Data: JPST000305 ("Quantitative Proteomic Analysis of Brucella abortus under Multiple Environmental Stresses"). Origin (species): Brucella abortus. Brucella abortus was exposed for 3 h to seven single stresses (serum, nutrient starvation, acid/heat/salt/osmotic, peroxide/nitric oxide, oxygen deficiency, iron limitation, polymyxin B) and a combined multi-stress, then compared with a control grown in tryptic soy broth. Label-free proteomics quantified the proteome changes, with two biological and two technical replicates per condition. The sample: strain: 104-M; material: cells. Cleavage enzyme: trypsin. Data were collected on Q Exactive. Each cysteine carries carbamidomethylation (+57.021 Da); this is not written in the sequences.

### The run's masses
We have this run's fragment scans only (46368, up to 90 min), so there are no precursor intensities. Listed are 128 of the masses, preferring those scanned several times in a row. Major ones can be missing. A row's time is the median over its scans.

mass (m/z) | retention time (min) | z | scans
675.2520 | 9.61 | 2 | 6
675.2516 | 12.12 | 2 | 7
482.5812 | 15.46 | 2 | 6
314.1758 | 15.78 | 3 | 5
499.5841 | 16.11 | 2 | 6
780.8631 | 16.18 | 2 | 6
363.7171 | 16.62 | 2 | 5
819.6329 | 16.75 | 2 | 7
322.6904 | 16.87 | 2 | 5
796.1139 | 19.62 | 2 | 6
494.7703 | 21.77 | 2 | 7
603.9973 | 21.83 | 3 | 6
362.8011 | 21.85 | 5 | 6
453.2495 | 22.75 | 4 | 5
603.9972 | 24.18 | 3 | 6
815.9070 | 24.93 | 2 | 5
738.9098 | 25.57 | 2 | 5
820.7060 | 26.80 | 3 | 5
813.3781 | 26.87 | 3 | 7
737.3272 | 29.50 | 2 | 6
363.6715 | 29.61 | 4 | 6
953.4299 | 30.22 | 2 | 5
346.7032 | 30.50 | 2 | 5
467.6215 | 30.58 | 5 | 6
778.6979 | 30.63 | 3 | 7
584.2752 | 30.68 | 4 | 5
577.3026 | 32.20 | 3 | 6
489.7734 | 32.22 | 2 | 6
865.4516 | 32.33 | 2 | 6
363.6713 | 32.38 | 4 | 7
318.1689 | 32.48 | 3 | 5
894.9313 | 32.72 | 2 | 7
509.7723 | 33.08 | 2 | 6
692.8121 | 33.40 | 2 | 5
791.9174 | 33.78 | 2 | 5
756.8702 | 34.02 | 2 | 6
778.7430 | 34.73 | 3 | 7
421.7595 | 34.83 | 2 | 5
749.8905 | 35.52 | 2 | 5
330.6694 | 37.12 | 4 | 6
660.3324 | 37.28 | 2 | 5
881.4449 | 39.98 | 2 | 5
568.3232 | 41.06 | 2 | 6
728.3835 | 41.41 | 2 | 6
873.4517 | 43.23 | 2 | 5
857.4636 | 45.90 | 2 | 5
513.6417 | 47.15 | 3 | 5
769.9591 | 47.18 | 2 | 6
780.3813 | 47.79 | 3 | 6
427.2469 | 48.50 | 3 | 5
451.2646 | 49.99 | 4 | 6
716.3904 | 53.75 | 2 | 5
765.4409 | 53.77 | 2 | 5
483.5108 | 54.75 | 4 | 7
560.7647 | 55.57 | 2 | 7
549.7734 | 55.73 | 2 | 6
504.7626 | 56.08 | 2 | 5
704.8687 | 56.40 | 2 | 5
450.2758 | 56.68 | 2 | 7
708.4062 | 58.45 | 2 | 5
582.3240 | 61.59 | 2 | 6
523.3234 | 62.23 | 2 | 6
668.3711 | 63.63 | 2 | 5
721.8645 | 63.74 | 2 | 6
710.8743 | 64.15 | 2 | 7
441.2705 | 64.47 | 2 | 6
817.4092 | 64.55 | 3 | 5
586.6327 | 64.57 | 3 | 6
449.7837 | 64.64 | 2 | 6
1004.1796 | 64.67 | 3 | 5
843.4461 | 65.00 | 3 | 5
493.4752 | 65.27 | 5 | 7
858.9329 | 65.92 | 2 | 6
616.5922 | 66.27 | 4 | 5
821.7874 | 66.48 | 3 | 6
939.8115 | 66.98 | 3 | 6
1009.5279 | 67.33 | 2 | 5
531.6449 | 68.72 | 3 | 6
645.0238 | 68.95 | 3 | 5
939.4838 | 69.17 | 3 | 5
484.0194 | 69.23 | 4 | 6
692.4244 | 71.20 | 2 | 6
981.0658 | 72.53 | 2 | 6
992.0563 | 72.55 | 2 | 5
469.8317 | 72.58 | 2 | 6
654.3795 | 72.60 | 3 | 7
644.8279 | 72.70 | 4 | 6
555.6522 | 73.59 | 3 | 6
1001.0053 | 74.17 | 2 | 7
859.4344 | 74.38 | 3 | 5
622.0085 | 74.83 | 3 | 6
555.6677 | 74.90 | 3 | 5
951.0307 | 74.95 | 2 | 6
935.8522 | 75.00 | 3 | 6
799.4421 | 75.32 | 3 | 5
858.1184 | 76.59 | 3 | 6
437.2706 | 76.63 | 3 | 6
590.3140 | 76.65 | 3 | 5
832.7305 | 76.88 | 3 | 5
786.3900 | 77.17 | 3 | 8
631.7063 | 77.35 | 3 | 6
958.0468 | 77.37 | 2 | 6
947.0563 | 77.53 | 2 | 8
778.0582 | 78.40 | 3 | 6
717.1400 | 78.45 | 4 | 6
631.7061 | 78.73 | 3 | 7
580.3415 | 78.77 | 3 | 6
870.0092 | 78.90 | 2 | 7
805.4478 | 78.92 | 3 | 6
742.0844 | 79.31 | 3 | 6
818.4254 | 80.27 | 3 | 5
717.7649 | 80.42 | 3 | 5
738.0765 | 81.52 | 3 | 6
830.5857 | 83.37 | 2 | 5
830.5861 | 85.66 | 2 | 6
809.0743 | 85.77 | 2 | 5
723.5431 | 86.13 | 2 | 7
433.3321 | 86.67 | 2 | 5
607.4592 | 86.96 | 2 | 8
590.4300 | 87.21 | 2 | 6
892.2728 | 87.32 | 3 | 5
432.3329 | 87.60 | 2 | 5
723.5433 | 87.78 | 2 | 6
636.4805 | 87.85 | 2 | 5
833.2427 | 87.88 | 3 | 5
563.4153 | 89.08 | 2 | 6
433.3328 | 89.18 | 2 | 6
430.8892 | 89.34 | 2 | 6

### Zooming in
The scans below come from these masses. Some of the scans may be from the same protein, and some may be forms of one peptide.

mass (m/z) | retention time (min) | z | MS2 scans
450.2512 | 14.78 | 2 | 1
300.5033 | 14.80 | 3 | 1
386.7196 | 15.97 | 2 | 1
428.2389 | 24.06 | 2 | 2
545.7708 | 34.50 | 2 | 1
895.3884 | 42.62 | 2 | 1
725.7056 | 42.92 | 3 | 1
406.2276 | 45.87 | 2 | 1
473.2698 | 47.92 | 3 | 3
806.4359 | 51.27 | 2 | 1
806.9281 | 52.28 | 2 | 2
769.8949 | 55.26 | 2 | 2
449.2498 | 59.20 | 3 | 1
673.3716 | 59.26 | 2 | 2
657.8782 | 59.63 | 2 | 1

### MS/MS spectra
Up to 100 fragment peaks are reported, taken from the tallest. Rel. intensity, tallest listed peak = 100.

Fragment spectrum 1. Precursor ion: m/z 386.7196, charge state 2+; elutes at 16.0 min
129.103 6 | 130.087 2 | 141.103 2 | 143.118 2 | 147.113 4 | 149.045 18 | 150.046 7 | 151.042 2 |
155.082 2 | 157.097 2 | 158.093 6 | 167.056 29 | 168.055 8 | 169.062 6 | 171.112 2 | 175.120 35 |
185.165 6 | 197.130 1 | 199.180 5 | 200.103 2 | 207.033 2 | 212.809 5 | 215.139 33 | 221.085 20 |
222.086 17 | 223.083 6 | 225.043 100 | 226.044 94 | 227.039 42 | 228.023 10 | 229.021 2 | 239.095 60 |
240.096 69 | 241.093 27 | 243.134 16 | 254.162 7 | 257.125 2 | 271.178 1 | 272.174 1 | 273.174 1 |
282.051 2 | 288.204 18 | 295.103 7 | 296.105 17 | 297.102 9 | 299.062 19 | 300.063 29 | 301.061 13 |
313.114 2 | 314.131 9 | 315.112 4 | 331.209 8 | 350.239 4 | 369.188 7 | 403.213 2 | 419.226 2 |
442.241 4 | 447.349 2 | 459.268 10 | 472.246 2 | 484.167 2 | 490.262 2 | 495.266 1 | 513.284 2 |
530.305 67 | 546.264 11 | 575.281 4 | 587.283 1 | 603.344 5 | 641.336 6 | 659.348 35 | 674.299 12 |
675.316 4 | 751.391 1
Best candidate: LEAQGVR (confident, 99%)
Fragment annotation:
y1-NH3	158.093
y1	175.120
a2	215.139
b2	243.134
internal AQG	257.125
y3	331.209
y4-NH3	442.241
y4	459.268
y5-NH3	513.284
y5	530.305
y6-H2O	641.336
y6	659.348

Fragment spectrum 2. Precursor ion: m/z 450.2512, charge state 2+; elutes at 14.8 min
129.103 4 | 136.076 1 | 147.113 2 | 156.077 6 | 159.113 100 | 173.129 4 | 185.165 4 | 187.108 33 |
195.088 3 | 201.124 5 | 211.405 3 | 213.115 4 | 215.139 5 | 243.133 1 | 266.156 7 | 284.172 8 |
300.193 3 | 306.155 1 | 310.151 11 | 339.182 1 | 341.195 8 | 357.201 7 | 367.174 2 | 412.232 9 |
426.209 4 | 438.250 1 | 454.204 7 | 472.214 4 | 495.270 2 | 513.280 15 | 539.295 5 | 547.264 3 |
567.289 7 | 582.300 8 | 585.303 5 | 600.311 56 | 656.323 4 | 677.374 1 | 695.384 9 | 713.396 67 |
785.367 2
Best candidate: SVISTAGHK (confident, 99%)
Fragment annotation:
y1-H2O	129.103
y1	147.113
a2	159.113
internal IS-CO	173.129
b2	187.108
internal GH	195.088
internal IS	201.124
y2	284.172
b3	300.193
y3	341.195
y7^2	357.201
internal TAGH	367.174
y4	412.232
y5-H2O	495.270
y5	513.280
y6-H2O	582.300
y6	600.311
y7-H2O	695.384
y7	713.396

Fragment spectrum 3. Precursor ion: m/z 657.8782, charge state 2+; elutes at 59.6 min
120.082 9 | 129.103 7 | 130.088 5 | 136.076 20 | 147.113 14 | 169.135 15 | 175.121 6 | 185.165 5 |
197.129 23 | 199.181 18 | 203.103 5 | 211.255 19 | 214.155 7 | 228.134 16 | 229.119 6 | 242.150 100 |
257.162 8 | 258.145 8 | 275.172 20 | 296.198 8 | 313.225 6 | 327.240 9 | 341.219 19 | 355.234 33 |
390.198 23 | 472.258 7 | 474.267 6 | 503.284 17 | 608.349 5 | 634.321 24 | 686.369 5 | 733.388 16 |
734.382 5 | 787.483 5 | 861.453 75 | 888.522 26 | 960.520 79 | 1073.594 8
Best candidate: GALIVGAVMLDQK (confident, 99%)
Fragment annotation:
y1-H2O	129.103
y1-NH3	130.088
y1	147.113
a3	214.155
internal VGA	228.134
internal LD	229.119
b3	242.150
y2-H2O	257.162
y2-NH3	258.145
y2	275.172
a4	327.240
internal IVGA	341.219
b4	355.234
y3	390.198
y4	503.284
y5	634.321
y6	733.388
y8	861.453
y9	960.520
y10	1073.594

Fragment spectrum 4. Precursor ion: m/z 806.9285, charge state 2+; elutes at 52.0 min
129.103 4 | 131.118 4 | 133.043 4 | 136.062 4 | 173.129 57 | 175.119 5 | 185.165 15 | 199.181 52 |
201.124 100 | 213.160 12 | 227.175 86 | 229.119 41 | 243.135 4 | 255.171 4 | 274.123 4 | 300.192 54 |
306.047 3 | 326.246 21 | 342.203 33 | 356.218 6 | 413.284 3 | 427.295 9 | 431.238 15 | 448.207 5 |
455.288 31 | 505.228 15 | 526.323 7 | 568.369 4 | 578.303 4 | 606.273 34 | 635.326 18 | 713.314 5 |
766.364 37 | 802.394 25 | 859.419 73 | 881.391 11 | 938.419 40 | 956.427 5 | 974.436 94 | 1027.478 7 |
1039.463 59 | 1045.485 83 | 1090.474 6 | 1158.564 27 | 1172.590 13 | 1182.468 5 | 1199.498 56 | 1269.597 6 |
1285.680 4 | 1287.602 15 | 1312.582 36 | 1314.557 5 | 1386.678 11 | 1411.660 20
Best candidate: LIVELAN(+0.98)GPVTGDADK (confident, 99%)
Fragment annotation:
y1-H2O	129.103
internal VT-CO	173.129
internal IV-CO	185.165
a2	199.181
internal VT	201.124
internal IV	213.160
b2	227.175
internal VE	229.119
internal EL	243.135
b3	326.246
internal IVE	342.203
a4	427.295
y4	448.207
b4	455.288
y5	505.228
b5	568.369
y6	606.273
y8	802.394
y9	859.419
y10-H2O	956.427
y10	974.436
y11-H2O	1027.478
y11	1045.485
y12	1158.564
y13-H2O	1269.597
y13	1287.602
y14	1386.678

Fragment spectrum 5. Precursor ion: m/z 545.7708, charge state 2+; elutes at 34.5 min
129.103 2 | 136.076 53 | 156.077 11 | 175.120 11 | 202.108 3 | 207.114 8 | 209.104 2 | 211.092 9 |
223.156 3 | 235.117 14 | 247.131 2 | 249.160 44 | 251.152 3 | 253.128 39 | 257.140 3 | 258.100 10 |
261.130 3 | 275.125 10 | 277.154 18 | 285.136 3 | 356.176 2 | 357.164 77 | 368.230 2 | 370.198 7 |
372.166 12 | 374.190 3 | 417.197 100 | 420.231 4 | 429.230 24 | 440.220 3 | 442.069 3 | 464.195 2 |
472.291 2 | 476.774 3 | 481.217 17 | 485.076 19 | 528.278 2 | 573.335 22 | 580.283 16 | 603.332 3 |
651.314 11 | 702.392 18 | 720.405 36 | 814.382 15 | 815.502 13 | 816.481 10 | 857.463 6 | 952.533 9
Best candidate: YIYAVGGNPH (confident, 99%)
Fragment annotation:
immonium Y	136.076
y1	156.077
y2-H2O	235.117
a2	249.160
y2	253.128
b2	277.154
b3	440.220
y5-NH3	464.195
y5	481.217
y6	580.283
y7	651.314
y8	814.382

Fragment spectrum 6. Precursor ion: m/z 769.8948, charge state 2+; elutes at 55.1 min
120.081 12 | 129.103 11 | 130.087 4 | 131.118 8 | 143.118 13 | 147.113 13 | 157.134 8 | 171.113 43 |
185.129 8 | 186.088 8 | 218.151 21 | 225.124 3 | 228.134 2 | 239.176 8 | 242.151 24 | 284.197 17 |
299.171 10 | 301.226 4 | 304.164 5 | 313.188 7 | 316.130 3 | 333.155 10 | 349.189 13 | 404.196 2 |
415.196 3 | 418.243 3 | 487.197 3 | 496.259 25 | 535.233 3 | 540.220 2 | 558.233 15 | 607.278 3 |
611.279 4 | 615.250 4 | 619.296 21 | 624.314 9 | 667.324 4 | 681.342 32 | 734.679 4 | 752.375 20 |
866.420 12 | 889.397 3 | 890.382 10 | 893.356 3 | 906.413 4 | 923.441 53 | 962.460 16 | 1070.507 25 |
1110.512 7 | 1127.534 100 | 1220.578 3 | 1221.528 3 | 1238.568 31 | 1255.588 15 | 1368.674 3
Best candidate: VAIQGFGNAGQFMAK (confident, 99%)
Fragment annotation:
immonium F	120.081
y1-H2O	129.103
y1-NH3	130.087
a2	143.118
y1	147.113
internal AI-CO	157.134
b2	171.113
internal AI	185.129
internal QG	186.088
y2	218.151
internal IQ	242.151
b3	284.197
internal IQG	299.171
internal AIQ	313.188
internal QGF	333.155
y3	349.189
internal AGQF	404.196
y4	496.259
y5	624.314
y6	681.342
y7	752.375
y8	866.420
y9-NH3	906.413
y9	923.441
y10	1070.507
y11-NH3	1110.512
y11	1127.534
y12-NH3	1238.568
y12	1255.588
y13	1368.674

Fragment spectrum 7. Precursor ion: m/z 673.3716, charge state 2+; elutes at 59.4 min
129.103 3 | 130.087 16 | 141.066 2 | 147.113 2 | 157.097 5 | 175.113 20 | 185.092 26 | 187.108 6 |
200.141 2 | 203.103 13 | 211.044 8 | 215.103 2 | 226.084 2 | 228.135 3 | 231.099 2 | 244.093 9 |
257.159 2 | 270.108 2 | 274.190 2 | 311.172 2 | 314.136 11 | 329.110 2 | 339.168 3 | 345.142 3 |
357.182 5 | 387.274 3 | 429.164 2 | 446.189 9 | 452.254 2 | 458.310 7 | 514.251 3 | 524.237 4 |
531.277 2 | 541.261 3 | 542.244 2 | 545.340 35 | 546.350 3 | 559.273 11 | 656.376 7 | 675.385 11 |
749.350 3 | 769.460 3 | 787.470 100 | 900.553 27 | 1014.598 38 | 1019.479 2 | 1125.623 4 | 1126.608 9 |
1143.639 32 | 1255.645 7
Best candidate: TTENLLESALVR (confident, 99%)
Fragment annotation:
b2-H2O	185.092
internal NL-CO	200.141
b2	203.103
internal EN-H2O	226.084
internal NL	228.135
internal TE	231.099
internal EN	244.093
y2-NH3	257.159
y2	274.190
b3-H2O	314.136
internal TEN	345.142
y3	387.274
b4-NH3	429.164
b4	446.189
y4	458.310
a5	531.277
b5-H2O	541.261
b5-NH3	542.244
y5	545.340
b5	559.273
y6-H2O	656.376
y7-H2O	769.460
y7	787.470
y8	900.553
y9	1014.598
y10-H2O	1125.623
y10-NH3	1126.608
y10	1143.639

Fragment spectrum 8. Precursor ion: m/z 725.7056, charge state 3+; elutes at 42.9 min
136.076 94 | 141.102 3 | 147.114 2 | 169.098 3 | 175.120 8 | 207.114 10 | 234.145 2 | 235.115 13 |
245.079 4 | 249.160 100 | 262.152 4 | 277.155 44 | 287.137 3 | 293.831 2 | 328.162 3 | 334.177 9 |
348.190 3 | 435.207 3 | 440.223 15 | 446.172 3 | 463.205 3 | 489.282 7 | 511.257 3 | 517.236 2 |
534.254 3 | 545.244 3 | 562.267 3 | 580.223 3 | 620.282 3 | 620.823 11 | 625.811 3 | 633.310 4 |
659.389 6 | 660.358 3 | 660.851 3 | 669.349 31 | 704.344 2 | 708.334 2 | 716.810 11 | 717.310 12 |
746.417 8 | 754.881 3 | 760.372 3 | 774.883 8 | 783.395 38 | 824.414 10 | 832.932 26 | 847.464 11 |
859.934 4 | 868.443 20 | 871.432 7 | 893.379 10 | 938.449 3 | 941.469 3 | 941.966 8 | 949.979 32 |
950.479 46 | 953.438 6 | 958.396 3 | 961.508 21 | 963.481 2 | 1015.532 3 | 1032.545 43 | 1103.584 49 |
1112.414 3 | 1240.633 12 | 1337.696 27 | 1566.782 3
Compared with scan 5, the neutral mass is about 1084.57 Da heavier. Recurring here: scan 5's b2 and b3. Moved by the same mass: scan 5's y1 to 1240.633 (y12 here), y2 to 1337.696 (y13 here).
Best candidate: YIYAVGGNPHAANTSGINISR (confident, 99%)
Fragment annotation:
immonium Y	136.076
y1	175.120
a2	249.160
y2	262.152
b2	277.155
internal ANT	287.137
internal VGGN	328.162
internal YAV	334.177
internal IYA	348.190
b3	440.223
y4	489.282
b4	511.257
y12^2	620.823
y6	659.389
y13^2	669.349
y7	746.417
y15^2	754.881
y16-NH3^2	774.883
y16^2	783.395
y17-NH3^2	824.414
y17^2	832.932
y8	847.464
y18-NH3^2	859.934
y18^2	868.443
y19-NH3^2	941.469
y19^2	949.979
y19^2 M+1	950.479
y9	961.508
y10	1032.545
y11	1103.584
y12	1240.633
y13	1337.696

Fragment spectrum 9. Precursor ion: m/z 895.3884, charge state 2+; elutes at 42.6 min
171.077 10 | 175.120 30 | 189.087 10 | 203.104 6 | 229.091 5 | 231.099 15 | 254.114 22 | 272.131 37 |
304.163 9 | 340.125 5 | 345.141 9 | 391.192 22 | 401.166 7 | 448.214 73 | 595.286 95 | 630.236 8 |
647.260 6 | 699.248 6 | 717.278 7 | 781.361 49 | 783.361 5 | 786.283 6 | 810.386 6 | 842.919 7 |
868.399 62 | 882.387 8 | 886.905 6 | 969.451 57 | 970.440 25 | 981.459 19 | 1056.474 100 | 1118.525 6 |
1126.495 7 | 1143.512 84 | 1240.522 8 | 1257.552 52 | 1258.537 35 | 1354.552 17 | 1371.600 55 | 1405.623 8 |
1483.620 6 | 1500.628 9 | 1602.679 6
Best candidate: STTENNSSTSWFGSER (confident, 99%)
Fragment annotation:
b2-H2O	171.077
y1	175.120
b2	189.087
internal TT	203.104
internal TE	231.099
y2	304.163
internal TEN	345.141
y3	391.192
b4-H2O	401.166
y4	448.214
y5	595.286
b6-NH3	630.236
b6	647.260
b7-NH3	717.278
y6	781.361
y7	868.399
y8	969.451
y9	1056.474
y10-NH3	1126.495
y10	1143.512
y11-NH3	1240.522
y11	1257.552
y12-NH3	1354.552
y12	1371.600
y13-NH3	1483.620
y13	1500.628

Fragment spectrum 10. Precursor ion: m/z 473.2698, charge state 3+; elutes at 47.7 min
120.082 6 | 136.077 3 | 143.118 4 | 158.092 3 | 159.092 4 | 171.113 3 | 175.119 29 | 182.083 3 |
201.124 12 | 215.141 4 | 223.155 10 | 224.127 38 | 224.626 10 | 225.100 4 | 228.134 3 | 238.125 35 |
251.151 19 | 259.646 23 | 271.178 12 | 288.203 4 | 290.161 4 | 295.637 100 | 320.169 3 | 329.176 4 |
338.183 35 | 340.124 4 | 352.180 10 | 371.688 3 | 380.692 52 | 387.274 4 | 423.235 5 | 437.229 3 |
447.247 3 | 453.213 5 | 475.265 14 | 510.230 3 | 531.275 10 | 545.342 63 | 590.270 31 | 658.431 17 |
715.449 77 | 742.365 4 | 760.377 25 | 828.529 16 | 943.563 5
Best candidate: HLSHDLGLASVLR (confident, 99%)
Fragment annotation:
internal LG-CO	143.118
y1-NH3	158.092
internal LG	171.113
y1	175.119
internal LS	201.124
a2	223.155
internal SH	225.100
b4^2	238.125
b2	251.151
y2-NH3	271.178
y2	288.203
b5^2	295.637
b3-H2O	320.169
b3	338.183
internal SHD	340.124
b6^2	352.180
b7-H2O^2	371.688
b7^2	380.692
y3	387.274
b8^2	437.229
internal LSHD	453.213
y5	545.342
b5	590.270
y6	658.431
y7	715.449
b7-H2O	742.365
b7	760.377
y8	828.529
y9	943.563

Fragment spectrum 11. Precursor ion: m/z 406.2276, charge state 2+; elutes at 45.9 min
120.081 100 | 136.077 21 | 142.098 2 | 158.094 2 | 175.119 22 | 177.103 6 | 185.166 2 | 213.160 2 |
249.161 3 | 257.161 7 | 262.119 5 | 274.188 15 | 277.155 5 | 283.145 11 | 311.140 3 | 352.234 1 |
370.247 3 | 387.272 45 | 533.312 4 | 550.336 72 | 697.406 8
Best candidate: GGFYLVR (confident, 99%)
Fragment annotation:
immonium F	120.081
immonium Y	136.077
y1-NH3	158.094
y1	175.119
internal LV-CO	185.166
internal LV	213.160
internal YL-CO	249.161
y2-NH3	257.161
b3	262.119
y2	274.188
internal YL	277.155
internal FY-CO	283.145
internal FY	311.140
y3-NH3	370.247
y3	387.272
y4-NH3	533.312
y4	550.336
y5	697.406

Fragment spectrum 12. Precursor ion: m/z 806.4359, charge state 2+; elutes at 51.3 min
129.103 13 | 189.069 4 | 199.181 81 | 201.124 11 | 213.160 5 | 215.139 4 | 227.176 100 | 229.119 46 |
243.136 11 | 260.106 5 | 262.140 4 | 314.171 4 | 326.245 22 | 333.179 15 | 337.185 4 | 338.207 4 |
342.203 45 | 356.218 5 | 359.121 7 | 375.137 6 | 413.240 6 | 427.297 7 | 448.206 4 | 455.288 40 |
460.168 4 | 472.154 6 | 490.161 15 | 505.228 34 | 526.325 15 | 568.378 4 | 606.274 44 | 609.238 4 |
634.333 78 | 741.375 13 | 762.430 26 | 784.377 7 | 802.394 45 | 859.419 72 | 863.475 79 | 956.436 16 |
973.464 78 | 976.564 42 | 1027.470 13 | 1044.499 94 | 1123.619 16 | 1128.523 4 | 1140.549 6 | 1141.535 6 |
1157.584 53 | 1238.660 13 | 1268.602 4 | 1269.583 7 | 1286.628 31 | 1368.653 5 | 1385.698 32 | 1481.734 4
Compared with scan 4, the neutral mass is about 0.99 Da lighter. Shared peaks include that scan's b3, b4, b5, y4, y5, y6, y8 and y9. Shifted by that mass: scan 4's y10 to 973.464, y11 to 1044.499, y12 to 1157.584, y13 to 1286.628, y14 to 1385.698.
Best candidate: LIVELANGPVTGDADK (confident, 99%)
Fragment annotation:
y1-H2O	129.103
a2	199.181
internal VT	201.124
internal IV	213.160
internal EL-CO	215.139
b2	227.176
internal VE	229.119
internal EL	243.136
y2	262.140
internal ELA	314.171
b3	326.245
y3	333.179
internal IVE	342.203
internal GDAD	359.121
internal VELA	413.240
y4	448.206
b4	455.288
y5	505.228
b5	568.378
y6	606.274
y15-NH3^2	741.375
y8	802.394
y9	859.419
y10-NH3	956.436
y10	973.464
y11-NH3	1027.470
y11	1044.499
y12-NH3	1140.549
y12	1157.584
y13	1286.628
y14	1385.698
Probable second peptide in the scan: MGADDFITKPFSQR (2+, m/z 806.90): b2 189.069, b3 260.106, b4 375.137, b5 490.161, y5 634.333, y6 762.430, y7 863.475, y8 976.564, y10 1238.660

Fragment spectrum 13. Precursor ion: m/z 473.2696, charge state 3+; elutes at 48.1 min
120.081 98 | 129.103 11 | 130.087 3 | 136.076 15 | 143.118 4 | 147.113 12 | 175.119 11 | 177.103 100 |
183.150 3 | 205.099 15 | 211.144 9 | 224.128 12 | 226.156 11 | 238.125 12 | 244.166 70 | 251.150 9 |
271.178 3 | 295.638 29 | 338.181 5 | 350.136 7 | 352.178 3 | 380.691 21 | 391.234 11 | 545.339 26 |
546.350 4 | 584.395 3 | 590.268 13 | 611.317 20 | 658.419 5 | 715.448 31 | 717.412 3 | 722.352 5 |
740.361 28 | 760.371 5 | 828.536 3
Same precursor as scan 10 and at about the same time. Recurring here: that scan's b6^2, b7, b7^2, y1, y5, y6, y7 and y8.
Best candidate: HLSHDLGLASVLR (confident, 99%)
Fragment annotation:
y1	175.119
b4^2	238.125
b2	251.150
y2-NH3	271.178
b5^2	295.638
b3	338.181
b6^2	352.178
b7^2	380.691
y5	545.339
b5	590.268
y6	658.419
y7	715.448
b7	760.371
y8	828.536

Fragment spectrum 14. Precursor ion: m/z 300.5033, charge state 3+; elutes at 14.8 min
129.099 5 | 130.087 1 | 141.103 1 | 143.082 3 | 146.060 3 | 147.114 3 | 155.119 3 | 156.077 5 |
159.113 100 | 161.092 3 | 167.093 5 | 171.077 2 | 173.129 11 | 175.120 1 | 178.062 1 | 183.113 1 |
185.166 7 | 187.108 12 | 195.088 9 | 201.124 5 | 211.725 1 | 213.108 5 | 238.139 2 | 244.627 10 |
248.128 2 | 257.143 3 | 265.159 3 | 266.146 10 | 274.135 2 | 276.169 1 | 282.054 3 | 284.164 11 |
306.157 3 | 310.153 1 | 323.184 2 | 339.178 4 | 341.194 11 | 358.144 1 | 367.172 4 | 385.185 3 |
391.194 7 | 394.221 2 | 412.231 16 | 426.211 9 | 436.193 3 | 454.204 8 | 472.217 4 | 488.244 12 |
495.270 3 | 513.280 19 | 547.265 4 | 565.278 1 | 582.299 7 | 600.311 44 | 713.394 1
The same neutral mass as scan 2, at another charge and at about the same time. The peaks in common include scan 2's b2, y1, y3, y4, y5, y6 and y7.
Best candidate: SVISTAGHK (confident, 99%)
Fragment annotation:
y1-NH3	130.087
y1	147.114
a2	159.113
internal GH-CO	167.093
internal IS-CO	173.129
internal IS-H2O	183.113
b2	187.108
internal GH	195.088
internal IS	201.124
y5^2	257.143
y3-H2O	323.184
y3	341.194
internal TAGH	367.172
y4-H2O	394.221
y4	412.231
y5-H2O	495.270
y5	513.280
y6-H2O	582.299
y6	600.311
y7	713.394

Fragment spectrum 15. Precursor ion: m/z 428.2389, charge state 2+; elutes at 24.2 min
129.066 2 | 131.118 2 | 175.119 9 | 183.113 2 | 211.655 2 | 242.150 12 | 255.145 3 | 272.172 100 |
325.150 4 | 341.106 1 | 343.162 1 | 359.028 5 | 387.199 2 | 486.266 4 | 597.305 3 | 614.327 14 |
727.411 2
Best candidate: GAIQVDPR (confident, 99%)
Fragment annotation:
b2	129.066
y1	175.119
b3	242.150
y2-NH3	255.145
y2	272.172
internal QVD	343.162
y3	387.199
y4	486.266
y5-NH3	597.305
y5	614.327
y6	727.411

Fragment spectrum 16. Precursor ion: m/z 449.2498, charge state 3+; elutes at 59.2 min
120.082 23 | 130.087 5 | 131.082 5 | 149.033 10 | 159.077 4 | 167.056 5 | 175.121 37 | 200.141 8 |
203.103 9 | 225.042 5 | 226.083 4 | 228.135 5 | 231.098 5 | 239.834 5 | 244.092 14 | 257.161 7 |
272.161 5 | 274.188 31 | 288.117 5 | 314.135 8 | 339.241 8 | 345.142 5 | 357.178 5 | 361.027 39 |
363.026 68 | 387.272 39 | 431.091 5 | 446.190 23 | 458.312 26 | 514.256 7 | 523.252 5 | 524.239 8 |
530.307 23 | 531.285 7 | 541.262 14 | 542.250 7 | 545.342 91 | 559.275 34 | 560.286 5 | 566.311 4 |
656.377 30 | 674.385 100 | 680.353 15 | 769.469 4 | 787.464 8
Same neutral mass as scan 7, in a different charge state and at about the same time. Recurring here: scan 7's b2, b4, b5, y2, y3, y4, y5 and y7.
Best candidate: TTENLLESALVR (confident, 99%)
Fragment annotation:
internal SA-CO	131.082
internal SA	159.077
y1	175.121
internal NL-CO	200.141
b2	203.103
internal EN-H2O	226.083
internal NL	228.135
internal TE	231.098
internal EN	244.092
y2-NH3	257.161
internal SAL	272.161
y2	274.188
internal ESA	288.117
b3-H2O	314.135
internal TEN	345.142
internal ENL	357.178
y3	387.272
b4	446.190
y4	458.312
b5-H2O	541.262
b5-NH3	542.250
y5	545.342
b5	559.275
y6-H2O	656.377
y6	674.385
y7	787.464

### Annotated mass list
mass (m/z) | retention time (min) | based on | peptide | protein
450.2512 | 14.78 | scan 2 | SVISTAGHK | Glutamate dehydrogenase (Q57FF3)
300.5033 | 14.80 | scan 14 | SVISTAGHK | Glutamate dehydrogenase (Q57FF3)
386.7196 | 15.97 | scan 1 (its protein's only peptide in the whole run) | LEAQGVR | Heme exporter protein D (Q57FS4) (rests on one peptide)
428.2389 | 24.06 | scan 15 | GAIQVDPR | Glutamate dehydrogenase (Q57FF3)
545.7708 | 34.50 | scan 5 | YIYAVGGNPH | rbsC-2
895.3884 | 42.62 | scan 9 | STTENNSSTSWFGSER | rbsC-2
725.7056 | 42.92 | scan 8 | YIYAVGGNPHAANTSGINISR | rbsC-2
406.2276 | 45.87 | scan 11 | GGFYLVR | Glutamate dehydrogenase (Q57FF3)
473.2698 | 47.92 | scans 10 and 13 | HLSHDLGLASVLR | Glutamate dehydrogenase (Q57FF3)
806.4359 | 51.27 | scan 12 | LIVELANGPVTGDADK | Glutamate dehydrogenase (Q57FF3)
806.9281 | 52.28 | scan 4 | LIVELAN(+0.98)GPVTGDADK | Glutamate dehydrogenase (Q57FF3)
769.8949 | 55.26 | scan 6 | VAIQGFGNAGQFMAK | Glutamate dehydrogenase (Q57FF3)
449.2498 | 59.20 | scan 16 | TTENLLESALVR | Glutamate dehydrogenase (Q57FF3)
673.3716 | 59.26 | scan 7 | TTENLLESALVR | Glutamate dehydrogenase (Q57FF3)
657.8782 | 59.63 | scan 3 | GALIVGAVMLDQK | rbsC-2

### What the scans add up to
- Scans 2, 4, 6, 7, 10, 11, 12, 13, 14, 15 and 16: 7 peptides of Glutamate dehydrogenase (BruAb1_0222, Q57FF3). These scans cover residues 2-13, 106-113, 192-226, 265-273 and 312-327 of its 421 residues.
- Scans 3, 5, 8 and 9: 4 peptides of RbsC-2, ribose ABC transporter, permease protein (rbsC-2, Q57BP5). These scans cover residues 2-17, 208-228 and 317-329 of its 334 residues.